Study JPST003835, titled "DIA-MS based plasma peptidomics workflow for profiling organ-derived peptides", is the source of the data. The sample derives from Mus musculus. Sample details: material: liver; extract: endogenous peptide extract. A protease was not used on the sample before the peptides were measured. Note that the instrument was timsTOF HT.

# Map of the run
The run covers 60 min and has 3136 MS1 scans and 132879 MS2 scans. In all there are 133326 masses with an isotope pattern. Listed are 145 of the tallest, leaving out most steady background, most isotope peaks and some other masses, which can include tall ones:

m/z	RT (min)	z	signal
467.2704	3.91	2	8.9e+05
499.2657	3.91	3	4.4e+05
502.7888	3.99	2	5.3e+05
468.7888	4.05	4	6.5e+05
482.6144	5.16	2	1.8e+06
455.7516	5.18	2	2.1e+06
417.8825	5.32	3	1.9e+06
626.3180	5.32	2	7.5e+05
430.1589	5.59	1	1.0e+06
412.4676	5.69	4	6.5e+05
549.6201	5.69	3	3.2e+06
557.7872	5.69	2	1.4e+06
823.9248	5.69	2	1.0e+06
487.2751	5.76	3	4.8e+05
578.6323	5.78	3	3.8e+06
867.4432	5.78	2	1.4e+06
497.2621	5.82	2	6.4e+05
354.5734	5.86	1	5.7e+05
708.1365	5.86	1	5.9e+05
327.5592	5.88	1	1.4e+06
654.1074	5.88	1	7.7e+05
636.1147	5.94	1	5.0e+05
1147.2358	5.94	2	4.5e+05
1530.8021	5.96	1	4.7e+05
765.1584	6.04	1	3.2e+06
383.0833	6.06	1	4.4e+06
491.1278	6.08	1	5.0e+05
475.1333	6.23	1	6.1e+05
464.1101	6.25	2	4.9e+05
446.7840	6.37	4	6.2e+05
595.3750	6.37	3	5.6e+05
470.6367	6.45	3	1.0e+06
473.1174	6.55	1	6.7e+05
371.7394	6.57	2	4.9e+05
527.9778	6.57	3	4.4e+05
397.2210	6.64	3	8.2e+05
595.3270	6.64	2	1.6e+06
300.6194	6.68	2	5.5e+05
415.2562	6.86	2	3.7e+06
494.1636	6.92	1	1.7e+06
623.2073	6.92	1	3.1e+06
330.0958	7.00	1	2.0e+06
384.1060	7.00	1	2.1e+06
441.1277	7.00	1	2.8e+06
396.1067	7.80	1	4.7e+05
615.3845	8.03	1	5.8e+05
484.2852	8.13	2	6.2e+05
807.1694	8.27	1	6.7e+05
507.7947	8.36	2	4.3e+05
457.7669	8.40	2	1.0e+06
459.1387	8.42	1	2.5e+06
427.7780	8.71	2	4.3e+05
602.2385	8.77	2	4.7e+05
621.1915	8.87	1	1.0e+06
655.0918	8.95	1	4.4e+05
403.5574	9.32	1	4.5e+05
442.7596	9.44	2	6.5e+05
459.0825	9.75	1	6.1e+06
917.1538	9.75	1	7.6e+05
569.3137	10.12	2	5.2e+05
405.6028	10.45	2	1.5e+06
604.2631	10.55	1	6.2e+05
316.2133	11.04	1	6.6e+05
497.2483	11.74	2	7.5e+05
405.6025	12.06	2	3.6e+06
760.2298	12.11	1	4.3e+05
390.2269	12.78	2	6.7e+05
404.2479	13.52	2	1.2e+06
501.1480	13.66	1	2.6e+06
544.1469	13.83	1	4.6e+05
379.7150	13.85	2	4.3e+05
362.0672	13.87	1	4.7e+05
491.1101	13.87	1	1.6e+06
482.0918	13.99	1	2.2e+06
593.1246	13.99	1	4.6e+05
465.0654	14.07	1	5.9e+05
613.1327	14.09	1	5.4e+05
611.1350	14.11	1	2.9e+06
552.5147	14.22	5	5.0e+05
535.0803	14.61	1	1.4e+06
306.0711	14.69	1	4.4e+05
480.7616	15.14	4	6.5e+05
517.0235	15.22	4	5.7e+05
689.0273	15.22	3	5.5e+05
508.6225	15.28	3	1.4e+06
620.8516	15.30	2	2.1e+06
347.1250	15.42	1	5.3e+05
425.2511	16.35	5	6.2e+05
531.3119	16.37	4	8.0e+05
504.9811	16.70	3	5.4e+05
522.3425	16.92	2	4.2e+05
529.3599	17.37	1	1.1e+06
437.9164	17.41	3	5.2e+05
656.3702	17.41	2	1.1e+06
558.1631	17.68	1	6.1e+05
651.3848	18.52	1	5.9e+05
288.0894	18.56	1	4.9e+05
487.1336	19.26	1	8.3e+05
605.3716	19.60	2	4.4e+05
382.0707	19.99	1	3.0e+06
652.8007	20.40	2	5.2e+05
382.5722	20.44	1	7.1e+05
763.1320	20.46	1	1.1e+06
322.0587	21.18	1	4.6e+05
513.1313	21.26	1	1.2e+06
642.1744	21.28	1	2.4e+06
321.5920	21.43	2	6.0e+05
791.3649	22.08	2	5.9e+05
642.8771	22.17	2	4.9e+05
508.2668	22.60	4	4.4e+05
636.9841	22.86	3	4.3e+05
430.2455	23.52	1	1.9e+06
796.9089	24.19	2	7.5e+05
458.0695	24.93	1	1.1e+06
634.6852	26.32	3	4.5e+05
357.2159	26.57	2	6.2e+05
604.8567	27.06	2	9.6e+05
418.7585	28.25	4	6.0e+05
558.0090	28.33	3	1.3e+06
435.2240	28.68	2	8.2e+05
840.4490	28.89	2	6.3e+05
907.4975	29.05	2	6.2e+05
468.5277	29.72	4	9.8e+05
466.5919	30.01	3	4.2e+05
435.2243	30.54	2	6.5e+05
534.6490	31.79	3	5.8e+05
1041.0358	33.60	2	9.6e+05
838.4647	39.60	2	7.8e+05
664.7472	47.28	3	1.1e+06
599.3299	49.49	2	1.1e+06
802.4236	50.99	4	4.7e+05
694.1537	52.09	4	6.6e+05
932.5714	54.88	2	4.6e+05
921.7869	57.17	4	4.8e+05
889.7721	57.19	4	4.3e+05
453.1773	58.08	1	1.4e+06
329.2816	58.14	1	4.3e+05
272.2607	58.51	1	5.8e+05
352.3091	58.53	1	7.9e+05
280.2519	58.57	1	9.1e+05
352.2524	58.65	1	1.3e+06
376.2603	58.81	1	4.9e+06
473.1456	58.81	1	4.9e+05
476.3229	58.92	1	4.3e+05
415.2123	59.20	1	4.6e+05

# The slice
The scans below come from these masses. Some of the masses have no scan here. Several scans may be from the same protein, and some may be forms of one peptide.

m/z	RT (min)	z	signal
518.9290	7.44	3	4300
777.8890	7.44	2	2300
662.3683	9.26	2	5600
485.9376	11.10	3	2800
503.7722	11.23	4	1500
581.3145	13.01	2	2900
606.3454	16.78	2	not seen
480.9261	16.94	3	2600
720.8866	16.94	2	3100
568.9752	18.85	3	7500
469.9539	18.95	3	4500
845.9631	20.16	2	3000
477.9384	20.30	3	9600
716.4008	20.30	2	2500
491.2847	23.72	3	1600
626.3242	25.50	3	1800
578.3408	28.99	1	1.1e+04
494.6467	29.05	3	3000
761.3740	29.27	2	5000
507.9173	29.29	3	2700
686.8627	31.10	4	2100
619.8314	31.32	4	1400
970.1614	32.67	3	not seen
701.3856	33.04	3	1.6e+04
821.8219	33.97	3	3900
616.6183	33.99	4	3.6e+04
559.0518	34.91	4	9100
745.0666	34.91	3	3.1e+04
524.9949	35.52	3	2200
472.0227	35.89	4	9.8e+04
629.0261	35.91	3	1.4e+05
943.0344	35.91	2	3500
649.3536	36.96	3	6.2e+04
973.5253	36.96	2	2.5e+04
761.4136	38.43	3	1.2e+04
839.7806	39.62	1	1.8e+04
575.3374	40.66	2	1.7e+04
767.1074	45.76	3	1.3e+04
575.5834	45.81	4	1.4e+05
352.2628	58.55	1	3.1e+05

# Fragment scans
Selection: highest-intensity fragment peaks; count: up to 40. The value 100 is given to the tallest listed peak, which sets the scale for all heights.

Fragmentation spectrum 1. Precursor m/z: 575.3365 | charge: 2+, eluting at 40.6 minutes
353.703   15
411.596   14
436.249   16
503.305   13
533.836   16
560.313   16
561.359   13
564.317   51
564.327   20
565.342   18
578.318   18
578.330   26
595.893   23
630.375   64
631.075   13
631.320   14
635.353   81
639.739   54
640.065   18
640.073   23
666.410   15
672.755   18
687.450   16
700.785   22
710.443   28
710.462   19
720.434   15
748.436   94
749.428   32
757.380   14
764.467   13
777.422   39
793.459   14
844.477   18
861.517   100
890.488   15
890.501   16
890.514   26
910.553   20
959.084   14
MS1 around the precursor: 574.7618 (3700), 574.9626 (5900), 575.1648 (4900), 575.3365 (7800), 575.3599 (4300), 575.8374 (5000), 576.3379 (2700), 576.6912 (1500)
Peak identities:
910.553	y8
578.330	b6
777.422	b8 +QA
890.514	b9 +L
560.313	b6-H2O
749.428	a8
Best hit: AAPPQLQALLQ
Probability correct: 90%
Alternatives: none
Protein: Peroxisomal membrane protein 4 (Pxmp4, Q9JJW0)

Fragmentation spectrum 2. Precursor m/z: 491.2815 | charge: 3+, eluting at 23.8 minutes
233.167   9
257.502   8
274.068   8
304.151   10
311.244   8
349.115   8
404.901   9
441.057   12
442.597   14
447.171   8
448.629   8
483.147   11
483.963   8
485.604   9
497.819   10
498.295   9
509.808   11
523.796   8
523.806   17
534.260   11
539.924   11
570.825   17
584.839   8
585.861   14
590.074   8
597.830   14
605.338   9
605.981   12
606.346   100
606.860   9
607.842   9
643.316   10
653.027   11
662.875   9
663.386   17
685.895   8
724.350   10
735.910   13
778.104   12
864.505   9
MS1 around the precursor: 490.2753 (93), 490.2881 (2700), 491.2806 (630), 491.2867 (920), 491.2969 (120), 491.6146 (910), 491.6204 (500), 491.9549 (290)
Peak identities:
570.825	y9++
606.346	y10++ +A
662.875	y11++ +L
597.830	y10-NH3++
233.167	a2
485.604	prec-NH3+++
Best hit: FLAHKRGLFVHF
Probability correct: 90%
Alternatives: none
Protein: Amine oxidase [flavin-containing] B (Maob, Q8BW75)

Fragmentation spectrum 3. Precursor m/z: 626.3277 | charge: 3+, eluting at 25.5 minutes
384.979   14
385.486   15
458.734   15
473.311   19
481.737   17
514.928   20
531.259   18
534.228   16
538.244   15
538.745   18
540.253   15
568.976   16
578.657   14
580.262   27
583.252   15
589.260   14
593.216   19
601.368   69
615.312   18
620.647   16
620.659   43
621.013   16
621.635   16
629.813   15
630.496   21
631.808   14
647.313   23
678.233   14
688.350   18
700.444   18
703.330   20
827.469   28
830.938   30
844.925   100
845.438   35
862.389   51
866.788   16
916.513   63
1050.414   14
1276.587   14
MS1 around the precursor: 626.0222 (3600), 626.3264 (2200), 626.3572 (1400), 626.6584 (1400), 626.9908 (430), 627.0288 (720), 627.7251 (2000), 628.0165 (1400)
Peak identities:
473.311	y5
601.368	y6 +Q
700.444	y7 +V
916.513	y9 +DT
862.389	b9
538.745	b11++ +VD
1276.587	b13 +TV
844.925	b17++
580.262	b12-H2O++
620.647	prec-NH3+++
540.253	internal PPMVD
Best hit: AGHPSSPPMVDTVQGKVLG
Probability correct: 90%
Alternatives: none
Protein: Carboxylesterase 1E (Ces1e, Q64176)

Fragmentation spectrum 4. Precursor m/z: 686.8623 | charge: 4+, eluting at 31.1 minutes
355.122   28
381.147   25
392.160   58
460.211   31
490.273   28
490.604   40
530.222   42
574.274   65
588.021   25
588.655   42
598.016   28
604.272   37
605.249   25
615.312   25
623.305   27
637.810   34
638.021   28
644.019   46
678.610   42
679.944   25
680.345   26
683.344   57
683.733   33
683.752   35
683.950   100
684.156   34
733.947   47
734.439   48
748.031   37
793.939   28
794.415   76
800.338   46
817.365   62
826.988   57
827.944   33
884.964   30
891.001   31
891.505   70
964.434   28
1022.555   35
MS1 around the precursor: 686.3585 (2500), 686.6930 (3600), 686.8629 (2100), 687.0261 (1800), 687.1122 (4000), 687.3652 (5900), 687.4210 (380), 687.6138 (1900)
Peak identities:
733.947	y13++
891.001	y16++ +ENA
574.274	b5
817.365	b7 +QD
964.434	b8 +F
604.272	b10++ +EN
800.338	b7-NH3
Best hit: MRASQQDFENALNQVKLLKKDPGN
Probability correct: 60%
Alternatives: none
Protein: Enoyl-CoA delta isomerase 2 (Eci2, Q9WUR2), if the peptide is right

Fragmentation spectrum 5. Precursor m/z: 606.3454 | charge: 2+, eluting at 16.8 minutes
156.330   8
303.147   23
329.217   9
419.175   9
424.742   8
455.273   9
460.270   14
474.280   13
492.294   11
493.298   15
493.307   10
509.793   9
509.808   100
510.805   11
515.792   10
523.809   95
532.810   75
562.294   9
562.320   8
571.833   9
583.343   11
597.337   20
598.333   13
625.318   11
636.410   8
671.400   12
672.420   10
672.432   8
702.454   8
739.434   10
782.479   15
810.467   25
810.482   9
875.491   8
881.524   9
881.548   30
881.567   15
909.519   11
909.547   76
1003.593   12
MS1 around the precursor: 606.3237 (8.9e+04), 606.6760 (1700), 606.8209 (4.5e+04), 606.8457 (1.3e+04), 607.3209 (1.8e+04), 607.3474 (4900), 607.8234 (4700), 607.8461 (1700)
Peak identities:
303.147	y2 +HF
875.491	y7
1003.593	y8 +K
493.298	b4
810.467	b7 +GLF
909.547	b8 +V
455.273	b8++
523.809	b9++ +H
562.320	y9-NH3++
782.479	a7
881.548	a8
597.337	prec-H2O++
Best hit: AHKRGLFVHF
Probability correct: 99%
Alternatives: none
Protein: Amine oxidase [flavin-containing] B (Maob, Q8BW75)

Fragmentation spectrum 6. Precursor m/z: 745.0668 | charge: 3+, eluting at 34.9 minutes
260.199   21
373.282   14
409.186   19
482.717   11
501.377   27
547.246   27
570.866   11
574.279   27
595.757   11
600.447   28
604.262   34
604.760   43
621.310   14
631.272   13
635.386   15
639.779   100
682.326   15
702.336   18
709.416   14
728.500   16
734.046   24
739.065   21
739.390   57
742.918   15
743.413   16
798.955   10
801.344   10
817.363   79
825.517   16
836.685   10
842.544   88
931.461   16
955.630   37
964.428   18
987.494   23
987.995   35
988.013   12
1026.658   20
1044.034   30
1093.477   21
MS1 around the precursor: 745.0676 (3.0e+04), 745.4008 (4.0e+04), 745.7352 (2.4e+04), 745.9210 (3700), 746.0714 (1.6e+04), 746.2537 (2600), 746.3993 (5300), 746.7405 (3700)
Peak identities:
260.199	y2 +LK
373.282	y3 +L
501.377	y4 +K
600.447	y5 +V
728.500	y6 +Q
842.544	y7 +N
955.630	y8 +L
1026.658	y9 +A
570.866	y10++ +N
635.386	y11++ +E
574.279	b5
702.336	b6 +Q
817.363	b7 +D
409.186	b7++
964.428	b8 +F
482.717	b8++
1093.477	b9 +E
547.246	b9++
604.262	b10++ +N
639.779	b11++ +A
987.494	b17++
1044.034	b18++ +L
825.517	y7-NH3
595.757	b10-NH3++
631.272	b11-NH3++
739.065	prec-H2O+++
739.390	prec-NH3+++
604.760	b10++ isotope
987.995	b17++ isotope
Best hit: MRASQQDFENALNQVKLLK
Probability correct: 99%
Alternatives: none
Protein: Enoyl-CoA delta isomerase 2 (Eci2, Q9WUR2)

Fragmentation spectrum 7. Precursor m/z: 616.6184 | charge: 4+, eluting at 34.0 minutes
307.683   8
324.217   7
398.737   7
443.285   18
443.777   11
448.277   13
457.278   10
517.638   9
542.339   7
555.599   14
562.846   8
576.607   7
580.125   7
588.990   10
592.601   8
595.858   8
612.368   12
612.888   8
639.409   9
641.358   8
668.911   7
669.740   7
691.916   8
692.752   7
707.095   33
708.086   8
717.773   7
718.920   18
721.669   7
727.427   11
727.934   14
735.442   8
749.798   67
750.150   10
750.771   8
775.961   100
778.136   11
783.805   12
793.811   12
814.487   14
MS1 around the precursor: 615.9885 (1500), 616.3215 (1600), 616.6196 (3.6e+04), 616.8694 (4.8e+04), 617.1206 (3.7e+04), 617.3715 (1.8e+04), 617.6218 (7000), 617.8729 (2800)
Peak identities:
691.916	y12++
727.427	y13++ +A
775.961	y14++ +P
517.638	y14+++
749.798	y20+++
307.683	b5++
814.487	b7 +VT
457.278	b8++ +V
707.095	b19+++
718.920	y13-NH3++
398.737	b7-H2O++
448.277	b8-H2O++
612.368	prec-NH3++++
727.934	y13++ isotope
Best hit: SEKIRVTVPALLRLTPRSTQTP
Probability correct: 90%
Alternatives: none
Protein: N-acyl-aromatic-L-amino acid amidohydrolase (carboxylate-forming) (Acy3, Q91XE4)

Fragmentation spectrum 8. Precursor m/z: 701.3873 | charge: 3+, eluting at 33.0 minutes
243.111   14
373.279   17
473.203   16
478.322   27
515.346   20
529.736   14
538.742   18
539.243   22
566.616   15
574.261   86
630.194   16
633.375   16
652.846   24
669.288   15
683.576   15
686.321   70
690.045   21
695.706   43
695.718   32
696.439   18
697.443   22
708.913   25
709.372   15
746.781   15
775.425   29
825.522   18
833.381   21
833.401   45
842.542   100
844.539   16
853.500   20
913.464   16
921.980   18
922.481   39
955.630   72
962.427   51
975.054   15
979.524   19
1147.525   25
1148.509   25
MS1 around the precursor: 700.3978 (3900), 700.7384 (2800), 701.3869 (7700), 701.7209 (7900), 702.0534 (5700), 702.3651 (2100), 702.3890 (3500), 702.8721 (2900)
Compared with scan 6, this peptide measures about 131.04 Da lighter. The peaks in common include that scan's y3, y7 and y8. Moved by the same mass, divided by the ion's charge: scan 6's b7 to 686.321 (b6 here), b8 to 833.381 (b7 here), b9 to 962.427 (b8 here), b10++ to 538.742 (b9++ here), b11++ to 574.261 (b10++ here).
Peak identities:
373.279	y3 +LLK
842.542	y7
955.630	y8 +L
478.322	y8++
708.913	y12++
686.321	b6
833.381	b7 +F
962.427	b8 +E
538.742	b9++ +N
1147.525	b10 +A
574.261	b10++
921.980	b16++
825.522	y7-NH3
669.288	b6-NH3
473.203	b8-NH3++
529.736	b9-H2O++
913.464	b16-NH3++
695.706	prec-NH3+++
243.111	internal NQ
539.243	b9++ isotope
922.481	b16++ isotope
Best hit: RASQQDFENALNQVKLLK
Probability correct: 90%
Alternatives: none
Protein: Enoyl-CoA delta isomerase 2 (Eci2, Q9WUR2)

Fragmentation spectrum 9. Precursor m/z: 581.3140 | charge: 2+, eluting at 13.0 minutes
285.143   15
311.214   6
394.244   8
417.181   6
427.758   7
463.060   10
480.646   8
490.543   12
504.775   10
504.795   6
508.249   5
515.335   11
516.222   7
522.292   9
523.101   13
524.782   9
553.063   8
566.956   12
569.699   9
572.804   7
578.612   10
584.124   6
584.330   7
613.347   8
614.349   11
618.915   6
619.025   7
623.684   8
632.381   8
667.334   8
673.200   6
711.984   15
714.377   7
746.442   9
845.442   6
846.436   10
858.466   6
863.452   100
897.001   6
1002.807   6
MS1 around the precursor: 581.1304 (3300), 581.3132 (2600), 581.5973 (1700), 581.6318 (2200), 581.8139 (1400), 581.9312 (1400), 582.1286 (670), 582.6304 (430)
Peak identities:
417.181	y3 +HFN
667.334	y5 +LH
863.452	y7 +PV
524.782	y9++ +GK
846.436	y7-NH3
572.804	prec-NH3++
584.330	internal PVLHH
Best hit: [Acetyl]-AGKPVLHHFN
Probability correct: 90%
Alternatives: none
Protein: Glutathione S-transferase (Gsta13, Q6P8Q0)

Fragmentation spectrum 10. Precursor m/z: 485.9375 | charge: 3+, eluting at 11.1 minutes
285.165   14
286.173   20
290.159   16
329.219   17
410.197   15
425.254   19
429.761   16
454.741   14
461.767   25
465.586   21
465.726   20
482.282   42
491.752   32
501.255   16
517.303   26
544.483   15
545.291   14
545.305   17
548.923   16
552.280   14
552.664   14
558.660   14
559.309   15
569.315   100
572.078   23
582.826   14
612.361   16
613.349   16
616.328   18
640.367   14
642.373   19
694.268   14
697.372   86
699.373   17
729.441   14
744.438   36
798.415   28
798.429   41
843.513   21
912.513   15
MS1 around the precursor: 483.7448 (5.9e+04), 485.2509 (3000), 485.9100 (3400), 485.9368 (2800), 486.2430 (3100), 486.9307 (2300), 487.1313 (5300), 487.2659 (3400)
Peak identities:
425.254	y3 +HLR
482.282	y4 +G
569.315	y5 +S
285.165	y5++
697.372	y7 +GA
798.429	y8 +T
545.291	b5
552.280	y5-NH3
640.367	b6-H2O
329.219	internal KTV
Best hit: SEKTVLTGASGHLR
Probability correct: 90%
Alternatives: none
Protein: Complement C3 (C3, P01027)

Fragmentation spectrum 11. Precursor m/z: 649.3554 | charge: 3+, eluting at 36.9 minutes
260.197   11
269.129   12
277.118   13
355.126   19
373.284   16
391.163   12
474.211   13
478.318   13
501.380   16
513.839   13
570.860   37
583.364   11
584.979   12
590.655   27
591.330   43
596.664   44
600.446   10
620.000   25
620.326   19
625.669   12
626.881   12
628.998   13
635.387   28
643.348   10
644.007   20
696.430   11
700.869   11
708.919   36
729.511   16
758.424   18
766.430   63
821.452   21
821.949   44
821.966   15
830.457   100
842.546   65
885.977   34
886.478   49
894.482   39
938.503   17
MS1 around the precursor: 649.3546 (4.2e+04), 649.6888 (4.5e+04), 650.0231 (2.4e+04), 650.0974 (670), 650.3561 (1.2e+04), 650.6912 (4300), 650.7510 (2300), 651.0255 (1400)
Against scan 8, this peptide measures about 156.10 Da lighter. Recurring here: scan 8's y3, y7, y8++ and y12++.
Peak identities:
260.197	y2 +LK
373.284	y3 +L
501.380	y4 +K
600.446	y5 +V
842.546	y7 +NQ
478.318	y8++ +L
513.839	y9++ +A
570.860	y10++ +N
635.387	y11++ +E
708.919	y12++ +F
766.430	y13++ +D
830.457	y14++ +Q
894.482	y15++ +Q
596.664	y15+++
625.669	y16+++ +S
821.452	y14-H2O++
821.949	y14-NH3++
885.977	y15-NH3++
269.129	b3-H2O
643.348	prec-H2O+++
277.118	internal FE
391.163	internal QDF
886.478	y15-NH3++ isotope
Best hit: ASQQDFENALNQVKLLK
Probability correct: 99%
Alternatives: none
Protein: Enoyl-CoA delta isomerase 2 (Eci2, Q9WUR2)

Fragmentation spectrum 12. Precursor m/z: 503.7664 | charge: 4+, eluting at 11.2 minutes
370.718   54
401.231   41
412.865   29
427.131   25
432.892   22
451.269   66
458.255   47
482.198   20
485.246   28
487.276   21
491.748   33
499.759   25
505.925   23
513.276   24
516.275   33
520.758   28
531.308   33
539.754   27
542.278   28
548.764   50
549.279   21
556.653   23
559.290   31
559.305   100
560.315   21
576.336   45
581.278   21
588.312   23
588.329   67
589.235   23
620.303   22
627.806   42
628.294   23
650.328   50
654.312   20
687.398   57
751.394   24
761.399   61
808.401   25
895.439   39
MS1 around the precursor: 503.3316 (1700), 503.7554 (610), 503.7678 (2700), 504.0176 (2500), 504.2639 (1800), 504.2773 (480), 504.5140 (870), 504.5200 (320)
Peak identities:
451.269	y3 +YLR
588.329	y4 +H
751.394	y5 +Y
808.401	y6 +G
895.439	y7 +S
491.748	y8++ +S
548.764	y10++ +GG
627.806	y12++ +GT
485.246	y14+++ +KA
401.231	b3 +RML
458.255	b4 +G
559.305	b5 +T
687.398	b6 +K
559.290	b12++
539.754	y10-H2O++
654.312	y13-H2O++
542.278	b5-NH3
370.718	b7-H2O++
531.308	a5
Best hit: RMLGTKAGTGGSSGYHYLR
Probability correct: 90%
Alternatives: none
Protein: Tryptophan 2,3-dioxygenase (Tdo2, P48776)

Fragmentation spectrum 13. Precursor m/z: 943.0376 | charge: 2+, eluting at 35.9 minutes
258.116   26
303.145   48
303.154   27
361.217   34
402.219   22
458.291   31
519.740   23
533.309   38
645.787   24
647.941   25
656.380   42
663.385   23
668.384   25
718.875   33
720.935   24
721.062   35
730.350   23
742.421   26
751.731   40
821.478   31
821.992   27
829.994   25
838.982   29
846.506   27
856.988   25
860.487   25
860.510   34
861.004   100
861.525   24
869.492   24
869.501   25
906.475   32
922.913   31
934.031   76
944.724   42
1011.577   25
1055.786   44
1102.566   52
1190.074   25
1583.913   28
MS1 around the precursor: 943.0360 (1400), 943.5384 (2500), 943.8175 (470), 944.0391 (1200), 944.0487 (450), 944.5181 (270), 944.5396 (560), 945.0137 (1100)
Peak identities:
303.145	y2 +HF
402.219	y3 +V
821.478	y14++
856.988	y15++ +A
742.421	b14++
860.487	b16++ +VH
656.380	b7-H2O
934.031	prec-H2O++
Best hit: ATALGFLAHKRGLFVHF
Probability correct: 90%
Alternatives: none
Protein: Amine oxidase [flavin-containing] B (Maob, Q8BW75)

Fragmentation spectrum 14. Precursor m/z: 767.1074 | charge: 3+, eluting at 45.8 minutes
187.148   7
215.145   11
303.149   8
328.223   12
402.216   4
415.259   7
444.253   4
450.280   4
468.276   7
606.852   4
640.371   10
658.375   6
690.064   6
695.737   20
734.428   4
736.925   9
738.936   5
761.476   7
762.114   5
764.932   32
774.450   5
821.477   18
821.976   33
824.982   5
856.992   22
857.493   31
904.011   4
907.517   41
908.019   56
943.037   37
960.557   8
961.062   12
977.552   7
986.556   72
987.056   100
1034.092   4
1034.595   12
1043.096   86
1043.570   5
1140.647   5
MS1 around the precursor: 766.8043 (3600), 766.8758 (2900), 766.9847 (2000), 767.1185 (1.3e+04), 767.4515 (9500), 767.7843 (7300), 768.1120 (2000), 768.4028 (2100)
Compared with scan 13, the neutral mass is about 414.24 Da heavier. Recurring here: scan 13's y2, y3, y14++ and y15++.
Peak identities:
303.149	y2 +HF
402.216	y3 +V
1140.647	y9
764.932	y13++
821.477	y14++ +L
856.992	y15++ +A
907.517	y16++ +T
943.037	y17++ +A
986.556	y18++ +S
1043.096	y19++ +L
695.737	y19+++
328.223	b3 +TIL
415.259	b4 +S
658.375	b7 +ATA
977.552	y18-H2O++
1034.092	y19-H2O++
1034.595	y19-NH3++
468.276	b5-H2O
640.371	b7-H2O
821.976	y14++ isotope
857.493	y15++ isotope
908.019	y16++ isotope
987.056	y18++ isotope
Best hit: TILSATALGFLAHKRGLFVHF
Probability correct: 99%
Alternatives: none
Protein: Amine oxidase [flavin-containing] B (Maob, Q8BW75)

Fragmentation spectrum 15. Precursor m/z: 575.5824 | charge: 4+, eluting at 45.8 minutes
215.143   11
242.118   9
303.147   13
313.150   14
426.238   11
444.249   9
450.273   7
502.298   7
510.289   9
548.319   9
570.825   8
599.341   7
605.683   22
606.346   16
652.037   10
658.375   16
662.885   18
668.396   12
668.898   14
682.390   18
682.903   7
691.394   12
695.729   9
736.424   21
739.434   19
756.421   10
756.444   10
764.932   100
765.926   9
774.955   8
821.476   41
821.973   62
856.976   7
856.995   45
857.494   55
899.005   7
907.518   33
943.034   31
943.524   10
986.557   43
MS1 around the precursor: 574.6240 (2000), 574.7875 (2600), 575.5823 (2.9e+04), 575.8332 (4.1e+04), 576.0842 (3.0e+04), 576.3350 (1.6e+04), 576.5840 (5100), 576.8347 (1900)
Same neutral mass as scan 14, at another charge and at about the same time. The peaks in common include scan 14's y2, y13++, y14++, y15++, y16++, y17++, y18++ and y19+++.
Peak identities:
303.147	y2 +HF
502.298	y8++
570.825	y9++ +H
606.346	y10++ +A
662.885	y11++ +L
736.424	y12++ +F
764.932	y13++ +G
510.289	y13+++
821.476	y14++ +L
856.995	y15++ +A
907.518	y16++ +T
943.034	y17++ +A
986.557	y18++ +S
695.729	y19+++ +L
215.143	b2 +TI
658.375	b7
756.421	y13-NH3++
899.005	y16-NH3++
821.973	y14++ isotope
857.494	y15++ isotope
Best hit: TILSATALGFLAHKRGLFVHF
Probability correct: 99%
Alternatives: none
Protein: Amine oxidase [flavin-containing] B (Maob, Q8BW75)

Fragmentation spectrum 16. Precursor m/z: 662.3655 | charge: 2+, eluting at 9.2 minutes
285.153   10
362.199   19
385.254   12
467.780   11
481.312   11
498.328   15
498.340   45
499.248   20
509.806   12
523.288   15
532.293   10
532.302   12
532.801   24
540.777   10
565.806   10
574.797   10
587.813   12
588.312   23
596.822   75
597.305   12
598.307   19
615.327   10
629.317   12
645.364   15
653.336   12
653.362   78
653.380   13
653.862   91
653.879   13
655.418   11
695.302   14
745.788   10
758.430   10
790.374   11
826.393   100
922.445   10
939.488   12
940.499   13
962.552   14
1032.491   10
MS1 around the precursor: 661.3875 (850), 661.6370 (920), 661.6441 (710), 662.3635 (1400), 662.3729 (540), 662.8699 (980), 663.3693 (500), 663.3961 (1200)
Peak identities:
362.199	y3 +TEL
499.248	y4 +H
826.393	y7 +PTE
939.488	y8 +L
385.254	b3 +KKQ
498.340	b4 +L
962.552	b8
532.302	b9++ +T
596.822	b10++ +E
481.312	b4-NH3
523.288	b9-H2O++
587.813	b10-H2O++
588.312	b10-NH3++
653.362	prec-H2O++
653.862	prec-NH3++
695.302	internal PTEHTE
940.499	y8 isotope
Best hit: KKQLPTEHTEL
Probability correct: 99%
Alternatives: none
Protein: Carboxylesterase 1E (Ces1e, Q64176)

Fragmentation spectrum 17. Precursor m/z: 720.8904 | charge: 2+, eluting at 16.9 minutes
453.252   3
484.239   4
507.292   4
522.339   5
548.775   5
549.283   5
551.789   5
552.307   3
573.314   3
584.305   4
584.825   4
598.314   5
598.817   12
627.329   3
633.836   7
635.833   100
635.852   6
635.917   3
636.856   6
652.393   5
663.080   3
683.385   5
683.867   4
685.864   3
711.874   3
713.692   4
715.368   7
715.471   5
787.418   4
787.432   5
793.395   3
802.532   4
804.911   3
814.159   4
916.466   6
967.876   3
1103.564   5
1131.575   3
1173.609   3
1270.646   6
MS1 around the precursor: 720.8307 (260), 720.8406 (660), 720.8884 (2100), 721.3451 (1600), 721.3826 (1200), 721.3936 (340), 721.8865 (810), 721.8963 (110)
Peak identities:
787.418	y7
916.466	y8 +E
551.789	y10++ +SV
1173.609	y11 +A
1270.646	y12 +P
635.833	y12++
552.307	b11++
633.836	b12++ +Y
627.329	y12-NH3++
507.292	b6-H2O
711.874	prec-H2O++
484.239	internal PASVE
Best hit: AVPASVEHGRVYVG
Probability correct: 99%
Alternatives: none
Protein: 3 beta-hydroxysteroid dehydrogenase type 7 (Hsd3b7, Q9EQC1)

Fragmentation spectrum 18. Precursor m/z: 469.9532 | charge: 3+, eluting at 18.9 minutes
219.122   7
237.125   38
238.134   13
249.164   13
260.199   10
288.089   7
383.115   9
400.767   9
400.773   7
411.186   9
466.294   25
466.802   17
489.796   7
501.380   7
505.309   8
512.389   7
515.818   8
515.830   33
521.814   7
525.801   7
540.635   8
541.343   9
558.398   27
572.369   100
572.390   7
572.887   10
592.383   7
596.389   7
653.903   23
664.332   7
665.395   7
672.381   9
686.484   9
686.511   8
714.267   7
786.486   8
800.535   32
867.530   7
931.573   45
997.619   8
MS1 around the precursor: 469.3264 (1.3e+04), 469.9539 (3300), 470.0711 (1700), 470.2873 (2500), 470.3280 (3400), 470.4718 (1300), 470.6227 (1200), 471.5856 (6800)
Peak identities:
260.199	y2 +LK
501.380	y4 +KL
558.398	y5 +G
686.484	y6 +K
800.535	y7 +N
400.773	y7++
931.573	y8 +M
466.294	y8++
515.830	y9++ +V
572.369	y10++ +L
653.903	y11++ +Y
237.125	a2
Best hit: TYLVMNKGKLLK
Probability correct: 99%
Alternatives: none
Protein: Complement C3 (C3, P01027)

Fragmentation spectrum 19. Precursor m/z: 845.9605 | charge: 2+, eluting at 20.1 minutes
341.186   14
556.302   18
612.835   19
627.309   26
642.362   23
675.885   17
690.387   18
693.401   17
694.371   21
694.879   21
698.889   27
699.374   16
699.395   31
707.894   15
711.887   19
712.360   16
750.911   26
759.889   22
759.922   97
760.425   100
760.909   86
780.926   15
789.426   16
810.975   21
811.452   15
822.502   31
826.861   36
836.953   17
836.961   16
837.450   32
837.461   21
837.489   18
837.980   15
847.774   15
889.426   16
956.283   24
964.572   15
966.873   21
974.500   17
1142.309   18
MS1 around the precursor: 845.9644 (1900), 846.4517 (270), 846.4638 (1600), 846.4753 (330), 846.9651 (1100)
Peak identities:
693.401	y5
675.885	y12++
759.922	y14++ +PA
341.186	b4
627.309	b7 +SAQ
698.889	b14++
750.911	y14-H2O++
690.387	b14-NH3++
836.953	prec-H2O++
837.450	prec-NH3++
699.395	b14++ isotope
760.425	y14++ isotope
837.461	prec-H2O++ isotope
Best hit: ATPASAQTAAKREIYL
Probability correct: 90%
Alternatives: none
Protein: Protocadherin 1 (Pcdh1, F7BJK1)

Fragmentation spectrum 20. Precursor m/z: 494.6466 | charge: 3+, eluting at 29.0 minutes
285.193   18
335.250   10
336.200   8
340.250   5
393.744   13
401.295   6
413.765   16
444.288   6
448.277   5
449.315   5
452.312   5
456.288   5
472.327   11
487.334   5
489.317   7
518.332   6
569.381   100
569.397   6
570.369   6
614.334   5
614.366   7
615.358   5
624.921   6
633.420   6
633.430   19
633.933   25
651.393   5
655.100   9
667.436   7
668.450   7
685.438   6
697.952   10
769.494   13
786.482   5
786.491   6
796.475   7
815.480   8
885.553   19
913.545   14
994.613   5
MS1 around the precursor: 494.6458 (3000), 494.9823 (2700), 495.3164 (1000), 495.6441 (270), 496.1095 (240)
Peak identities:
401.295	y3 +LLR
472.327	y4 +A
569.381	y5 +P
285.193	y5++
668.450	y6 +V
769.494	y7 +T
633.420	y11++
697.952	y12++ +E
614.366	b5
913.545	b8 +VTV
624.921	y11-NH3++
796.475	b7-H2O
448.277	b8-H2O++
885.553	a8
Best hit: SEKIRVTVPALLR
Probability correct: 99%
Alternatives: none
Protein: N-acyl-aromatic-L-amino acid amidohydrolase (carboxylate-forming) (Acy3, Q91XE4)

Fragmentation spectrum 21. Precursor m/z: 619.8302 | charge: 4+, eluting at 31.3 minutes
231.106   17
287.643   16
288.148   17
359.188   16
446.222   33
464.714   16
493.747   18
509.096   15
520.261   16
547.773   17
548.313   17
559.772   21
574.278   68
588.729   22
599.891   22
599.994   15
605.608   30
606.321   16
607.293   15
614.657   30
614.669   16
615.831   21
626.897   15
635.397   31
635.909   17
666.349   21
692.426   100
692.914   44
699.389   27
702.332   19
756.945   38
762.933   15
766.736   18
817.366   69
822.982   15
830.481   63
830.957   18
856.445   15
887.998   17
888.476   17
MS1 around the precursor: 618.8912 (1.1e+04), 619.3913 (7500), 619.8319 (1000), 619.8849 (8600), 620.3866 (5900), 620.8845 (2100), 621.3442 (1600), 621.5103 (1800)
Compared with scan 6, this peptide measures about 243.11 Da heavier. Recurring here: that scan's b5, b6 and b7. Shifted by that mass, divided by the ion's charge: that scan's y10++ to 692.426 (y12++ here), y11++ to 756.945 (y13++ here).
Peak identities:
599.891	y10++
635.397	y11++ +A
692.426	y12++ +N
756.945	y13++ +E
830.481	y14++ +F
887.998	y15++ +D
288.148	b2 +MR
359.188	b3 +A
446.222	b4 +S
574.278	b5 +Q
287.643	b5++
702.332	b6 +Q
817.366	b7 +D
626.897	y11-NH3++
Best hit: MRASQQDFENALNQVKLLKKD
Probability correct: 99%
Alternatives: none
Protein: Enoyl-CoA delta isomerase 2 (Eci2, Q9WUR2)

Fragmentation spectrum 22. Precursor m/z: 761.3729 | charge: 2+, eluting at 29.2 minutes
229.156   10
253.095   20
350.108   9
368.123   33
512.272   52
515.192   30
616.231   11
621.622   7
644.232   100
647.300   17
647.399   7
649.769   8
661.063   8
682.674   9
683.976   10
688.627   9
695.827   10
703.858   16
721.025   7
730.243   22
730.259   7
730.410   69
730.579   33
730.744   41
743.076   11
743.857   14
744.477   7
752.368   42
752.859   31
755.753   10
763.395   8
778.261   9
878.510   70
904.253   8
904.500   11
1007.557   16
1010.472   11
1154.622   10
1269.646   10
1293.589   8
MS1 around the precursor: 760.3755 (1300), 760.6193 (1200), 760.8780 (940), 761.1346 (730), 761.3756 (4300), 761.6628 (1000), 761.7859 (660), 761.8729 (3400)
Peak identities:
229.156	y2 +PI
512.272	y5 +PGE
878.510	y8 +PLR
1007.557	y9 +E
1154.622	y10 +F
1269.646	y11 +D
703.858	y12++ +H
253.095	b2 +DH
368.123	b3 +D
515.192	b4 +F
644.232	b5 +E
1010.472	b8 +PLR
1293.589	b11 +PGE
647.300	b11++
695.827	b12++ +P
350.108	b3-H2O
752.368	prec-H2O++
752.859	prec-NH3++
Best hit: DHDFEPLRPGEPI
Probability correct: 99%
Alternatives: none
Protein: N-acyl-aromatic-L-amino acid amidohydrolase (carboxylate-forming) (Acy3, Q91XE4)

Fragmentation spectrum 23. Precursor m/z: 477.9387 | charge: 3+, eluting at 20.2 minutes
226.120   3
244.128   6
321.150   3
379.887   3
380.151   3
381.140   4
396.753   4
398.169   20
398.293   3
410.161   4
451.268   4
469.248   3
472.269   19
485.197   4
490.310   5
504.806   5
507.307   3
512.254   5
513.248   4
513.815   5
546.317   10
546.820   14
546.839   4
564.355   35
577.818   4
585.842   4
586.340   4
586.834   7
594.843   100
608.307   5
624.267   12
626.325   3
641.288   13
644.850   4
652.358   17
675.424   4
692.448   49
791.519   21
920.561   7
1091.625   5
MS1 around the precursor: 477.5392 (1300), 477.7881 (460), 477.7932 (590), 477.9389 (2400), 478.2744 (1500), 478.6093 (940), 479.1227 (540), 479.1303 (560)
Peak identities:
451.268	y3 +RLY
564.355	y4 +L
692.448	y5 +K
791.519	y6 +V
920.561	y7 +E
1091.625	y9 +GN
546.317	y9++
594.843	y10++ +P
652.358	y11++ +D
244.128	b2 +KD
512.254	b5 +PGN
641.288	b6 +E
321.150	b6++
675.424	y5-NH3
585.842	y10-H2O++
226.120	b2-H2O
624.267	b6-NH3
472.269	prec-NH3+++
398.169	internal PGNE
398.293	internal KLR
586.340	y10-H2O++ isotope
Best hit: KDPGNEVKLRLY
Probability correct: 99%
Alternatives: none
Protein: Enoyl-CoA delta isomerase 2 (Eci2, Q9WUR2)

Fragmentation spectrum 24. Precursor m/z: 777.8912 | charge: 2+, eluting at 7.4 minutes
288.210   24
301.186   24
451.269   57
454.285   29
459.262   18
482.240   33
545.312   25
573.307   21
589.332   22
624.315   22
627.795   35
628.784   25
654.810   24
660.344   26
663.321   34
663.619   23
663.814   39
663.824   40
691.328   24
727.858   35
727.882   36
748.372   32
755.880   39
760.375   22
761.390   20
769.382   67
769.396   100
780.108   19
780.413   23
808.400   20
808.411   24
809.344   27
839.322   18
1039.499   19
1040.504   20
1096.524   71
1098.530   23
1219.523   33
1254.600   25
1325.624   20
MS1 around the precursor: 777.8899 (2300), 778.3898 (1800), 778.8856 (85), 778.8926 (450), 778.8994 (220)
Against scan 12, this peptide measures about 457.27 Da lighter. Shared peaks include that scan's y3, y6 and y12++.
Peak identities:
288.210	y2 +LR
451.269	y3 +Y
808.411	y6 +GYH
1039.499	y9 +GSS
1096.524	y10 +G
1254.600	y12 +GT
627.795	y12++
1325.624	y13 +A
663.321	y13++
301.186	b3 +TKA
459.262	b5 +GT
573.307	b7 +GG
660.344	b8 +S
654.810	y13-NH3++
769.382	prec-NH3++
663.824	y13++ isotope
1040.504	y9 isotope
Best hit: TKAGTGGSSGYHYLR
Probability correct: 99%
Alternatives: none
Protein: Tryptophan 2,3-dioxygenase (Tdo2, P48776)

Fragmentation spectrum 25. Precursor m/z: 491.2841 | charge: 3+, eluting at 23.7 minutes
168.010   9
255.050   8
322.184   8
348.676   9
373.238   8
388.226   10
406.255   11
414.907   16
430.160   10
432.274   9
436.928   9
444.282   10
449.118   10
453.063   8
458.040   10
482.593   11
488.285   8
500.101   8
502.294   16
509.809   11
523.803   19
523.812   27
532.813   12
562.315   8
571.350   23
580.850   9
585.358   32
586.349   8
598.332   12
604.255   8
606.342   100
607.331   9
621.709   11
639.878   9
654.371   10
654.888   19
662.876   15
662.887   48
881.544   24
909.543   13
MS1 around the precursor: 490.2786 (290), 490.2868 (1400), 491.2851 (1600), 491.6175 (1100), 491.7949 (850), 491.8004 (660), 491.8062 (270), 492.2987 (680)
Against scan 15, this peptide measures about 827.47 Da lighter. Recurring here: scan 15's y8++, y10++ and y11++.
Peak identities:
502.294	y8++
606.342	y10++ +AH
662.887	y11++ +L
585.358	b10++
562.315	y9-NH3++
654.371	y11-NH3++
Best hit: FLAHKRGLFVHF
Probability correct: 90%
Alternatives: none
Protein: Amine oxidase [flavin-containing] B (Maob, Q8BW75)

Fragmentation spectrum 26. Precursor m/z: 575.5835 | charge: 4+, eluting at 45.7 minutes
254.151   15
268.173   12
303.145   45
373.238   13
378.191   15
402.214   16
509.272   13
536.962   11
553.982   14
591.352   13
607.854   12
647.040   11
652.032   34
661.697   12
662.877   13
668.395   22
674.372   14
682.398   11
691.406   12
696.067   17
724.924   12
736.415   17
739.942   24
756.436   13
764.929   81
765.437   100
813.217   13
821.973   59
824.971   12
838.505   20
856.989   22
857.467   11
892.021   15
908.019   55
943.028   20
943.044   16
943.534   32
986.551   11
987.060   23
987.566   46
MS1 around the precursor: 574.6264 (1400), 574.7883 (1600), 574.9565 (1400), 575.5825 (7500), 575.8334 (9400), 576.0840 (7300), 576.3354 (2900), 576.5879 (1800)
Same precursor as scan 15 and at about the same time. Recurring here: that scan's y2, y11++, y12++, y13++, y15++, y17++ and y18++.
Peak identities:
303.145	y2 +HF
402.214	y3 +V
662.877	y11++
736.415	y12++ +F
764.929	y13++ +G
856.989	y15++ +AL
943.028	y17++ +AT
986.551	y18++ +S
765.437	y13++ isotope
943.534	y17++ isotope
987.060	y18++ isotope
987.566	y18++ 2nd isotope
Best hit: TILSATALGFLAHKRGLFVHF
Probability correct: 90%
Alternatives: none
Protein: Amine oxidase [flavin-containing] B (Maob, Q8BW75)

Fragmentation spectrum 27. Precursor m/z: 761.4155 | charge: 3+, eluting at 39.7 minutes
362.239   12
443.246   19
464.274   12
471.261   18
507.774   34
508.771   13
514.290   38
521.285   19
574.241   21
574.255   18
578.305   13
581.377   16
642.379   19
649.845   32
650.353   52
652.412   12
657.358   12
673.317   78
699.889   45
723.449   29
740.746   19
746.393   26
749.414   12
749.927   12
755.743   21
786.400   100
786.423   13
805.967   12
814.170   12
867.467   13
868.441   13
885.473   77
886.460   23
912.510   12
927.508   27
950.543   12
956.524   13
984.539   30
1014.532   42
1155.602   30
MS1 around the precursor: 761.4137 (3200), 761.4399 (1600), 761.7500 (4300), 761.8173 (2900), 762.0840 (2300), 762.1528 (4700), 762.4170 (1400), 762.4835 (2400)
Peak identities:
581.377	y5
652.412	y6 +A
723.449	y7 +A
927.508	y9 +GM[Oxidation]
1014.532	y10 +S
507.774	y10++
649.845	y14++
912.510	y19++
574.241	b5
673.317	b6 +V
786.400	b7 +I
885.473	b8 +V
984.539	b9 +V
521.285	b10++ +G
1155.602	b12 +GG
578.305	b12++
950.543	y10-CH4SO
867.467	b8-H2O
868.441	b8-NH3
755.743	prec-NH3+++
Best hit: [Acetyl]-SNKSDVIVVGGGISGM[Oxidation]AAAKLLH
Probability correct: 99%
Alternatives: none
Protein: Amine oxidase [flavin-containing] B (Maob, Q8BW75)

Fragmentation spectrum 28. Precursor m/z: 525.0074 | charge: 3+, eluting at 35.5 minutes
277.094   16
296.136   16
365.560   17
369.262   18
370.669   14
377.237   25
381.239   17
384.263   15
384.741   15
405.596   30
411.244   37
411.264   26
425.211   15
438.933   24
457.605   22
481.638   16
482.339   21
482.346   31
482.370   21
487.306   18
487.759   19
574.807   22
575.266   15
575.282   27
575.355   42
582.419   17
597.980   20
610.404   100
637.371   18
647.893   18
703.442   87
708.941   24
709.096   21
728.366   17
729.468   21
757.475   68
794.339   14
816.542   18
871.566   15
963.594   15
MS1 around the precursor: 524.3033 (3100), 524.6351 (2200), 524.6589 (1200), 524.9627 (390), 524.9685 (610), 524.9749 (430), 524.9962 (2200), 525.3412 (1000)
Peak identities:
575.355	y5
703.442	y6 +K
816.542	y7 +L
963.594	y8 +F
708.941	y12++
369.262	b3 +RVL
482.346	b4 +I
610.404	b5 +Q
757.475	b6 +F
384.263	y3-NH3
Best hit: RVLIQFLKSSRLI
Probability correct: 99%
Alternatives: none
Protein: Tyrosine-protein phosphatase non-receptor type 21 (Ptpn21, Q62136)

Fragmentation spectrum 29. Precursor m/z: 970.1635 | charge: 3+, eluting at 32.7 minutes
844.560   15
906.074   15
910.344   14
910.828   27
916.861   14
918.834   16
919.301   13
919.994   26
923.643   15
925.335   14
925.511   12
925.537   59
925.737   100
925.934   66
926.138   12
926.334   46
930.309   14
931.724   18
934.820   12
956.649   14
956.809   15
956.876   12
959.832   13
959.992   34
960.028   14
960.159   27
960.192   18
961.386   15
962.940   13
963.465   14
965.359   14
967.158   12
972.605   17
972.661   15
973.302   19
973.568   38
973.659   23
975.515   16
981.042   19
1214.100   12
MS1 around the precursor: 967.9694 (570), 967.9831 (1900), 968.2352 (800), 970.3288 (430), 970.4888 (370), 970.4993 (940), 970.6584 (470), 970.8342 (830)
Peak identities: -
Best hit: no confident match

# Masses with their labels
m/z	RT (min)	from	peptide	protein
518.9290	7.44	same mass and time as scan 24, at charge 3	TKAGTGGSSGYHYLR	Tdo2
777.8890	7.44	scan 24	TKAGTGGSSGYHYLR	Tdo2
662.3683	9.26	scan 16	KKQLPTEHTEL	Ces1e
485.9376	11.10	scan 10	SEKTVLTGASGHLR	C3
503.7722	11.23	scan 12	RMLGTKAGTGGSSGYHYLR	Tdo2
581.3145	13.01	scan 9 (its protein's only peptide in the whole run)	[Acetyl]-AGKPVLHHFN	Gsta13 (rests on one peptide)
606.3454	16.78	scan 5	AHKRGLFVHF	Maob
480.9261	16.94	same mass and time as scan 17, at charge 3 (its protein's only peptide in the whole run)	AVPASVEHGRVYVG	Hsd3b7 (rests on one peptide)
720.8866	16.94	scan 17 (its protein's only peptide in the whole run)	AVPASVEHGRVYVG	Hsd3b7 (rests on one peptide)
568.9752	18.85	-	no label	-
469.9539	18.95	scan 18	TYLVMNKGKLLK	C3
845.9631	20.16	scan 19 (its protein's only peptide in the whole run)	ATPASAQTAAKREIYL	Pcdh1 (rests on one peptide)
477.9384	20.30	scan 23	KDPGNEVKLRLY	Eci2
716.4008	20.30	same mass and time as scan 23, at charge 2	KDPGNEVKLRLY	Eci2
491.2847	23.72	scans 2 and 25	FLAHKRGLFVHF	Maob
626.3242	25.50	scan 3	AGHPSSPPMVDTVQGKVLG	Ces1e
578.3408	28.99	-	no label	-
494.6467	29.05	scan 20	SEKIRVTVPALLR	Acy3
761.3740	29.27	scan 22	DHDFEPLRPGEPI	Acy3
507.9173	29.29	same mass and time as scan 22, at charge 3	DHDFEPLRPGEPI	Acy3
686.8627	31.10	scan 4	MRASQQDFENALNQVKLLKKDPGN (uncertain)	Eci2, if the peptide is right
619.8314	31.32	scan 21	MRASQQDFENALNQVKLLKKD	Eci2
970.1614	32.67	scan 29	no label	-
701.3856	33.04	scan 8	RASQQDFENALNQVKLLK	Eci2
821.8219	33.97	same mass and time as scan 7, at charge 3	SEKIRVTVPALLRLTPRSTQTP	Acy3
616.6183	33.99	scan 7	SEKIRVTVPALLRLTPRSTQTP	Acy3
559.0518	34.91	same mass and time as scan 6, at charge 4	MRASQQDFENALNQVKLLK	Eci2
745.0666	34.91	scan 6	MRASQQDFENALNQVKLLK	Eci2
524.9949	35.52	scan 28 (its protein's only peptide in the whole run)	RVLIQFLKSSRLI	Ptpn21 (rests on one peptide)
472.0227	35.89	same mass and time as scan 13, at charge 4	ATALGFLAHKRGLFVHF	Maob
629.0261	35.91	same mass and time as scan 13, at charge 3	ATALGFLAHKRGLFVHF	Maob
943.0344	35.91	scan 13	ATALGFLAHKRGLFVHF	Maob
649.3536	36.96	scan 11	ASQQDFENALNQVKLLK	Eci2
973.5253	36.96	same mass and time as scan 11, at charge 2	ASQQDFENALNQVKLLK	Eci2
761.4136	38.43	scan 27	[Acetyl]-SNKSDVIVVGGGISGM[Oxidation]AAAKLLH	Maob
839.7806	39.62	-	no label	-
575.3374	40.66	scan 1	AAPPQLQALLQ	Pxmp4
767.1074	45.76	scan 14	TILSATALGFLAHKRGLFVHF	Maob
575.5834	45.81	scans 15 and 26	TILSATALGFLAHKRGLFVHF	Maob
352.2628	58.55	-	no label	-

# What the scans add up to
- Scans 2, 5, 13, 14, 15, 25, 26 and 27: 5 peptides of Amine oxidase [flavin-containing] B (Maob, Q8BW75). These scans cover residues 2-24 and 500-520 of its 520 residues.
- Scans 3 and 16: 2 peptides of Carboxylesterase 1E (Ces1e, Q64176). These scans cover residues 18-36 and 552-562 of its 562 residues.
- Scans 6, 8, 11, 21 and 23: 5 peptides of Enoyl-CoA delta isomerase 2 (Eci2, Q9WUR2). These scans cover residues 34-64 of its 391 residues. Scan 4 may belong here too.
- Scans 7, 20 and 22: 3 peptides of N-acyl-aromatic-L-amino acid amidohydrolase (carboxylate-forming) (Acy3, Q91XE4). These scans cover residues 248-260 and 297-318 of its 318 residues.
- Scans 10 and 18: 2 peptides of Complement C3 (C3, P01027). These scans cover residues 72-85 and 491-502 of its 1663 residues.
- Scans 12 and 24: 2 peptides of Tryptophan 2,3-dioxygenase (Tdo2, P48776). These scans cover residues 334-352 of its 406 residues.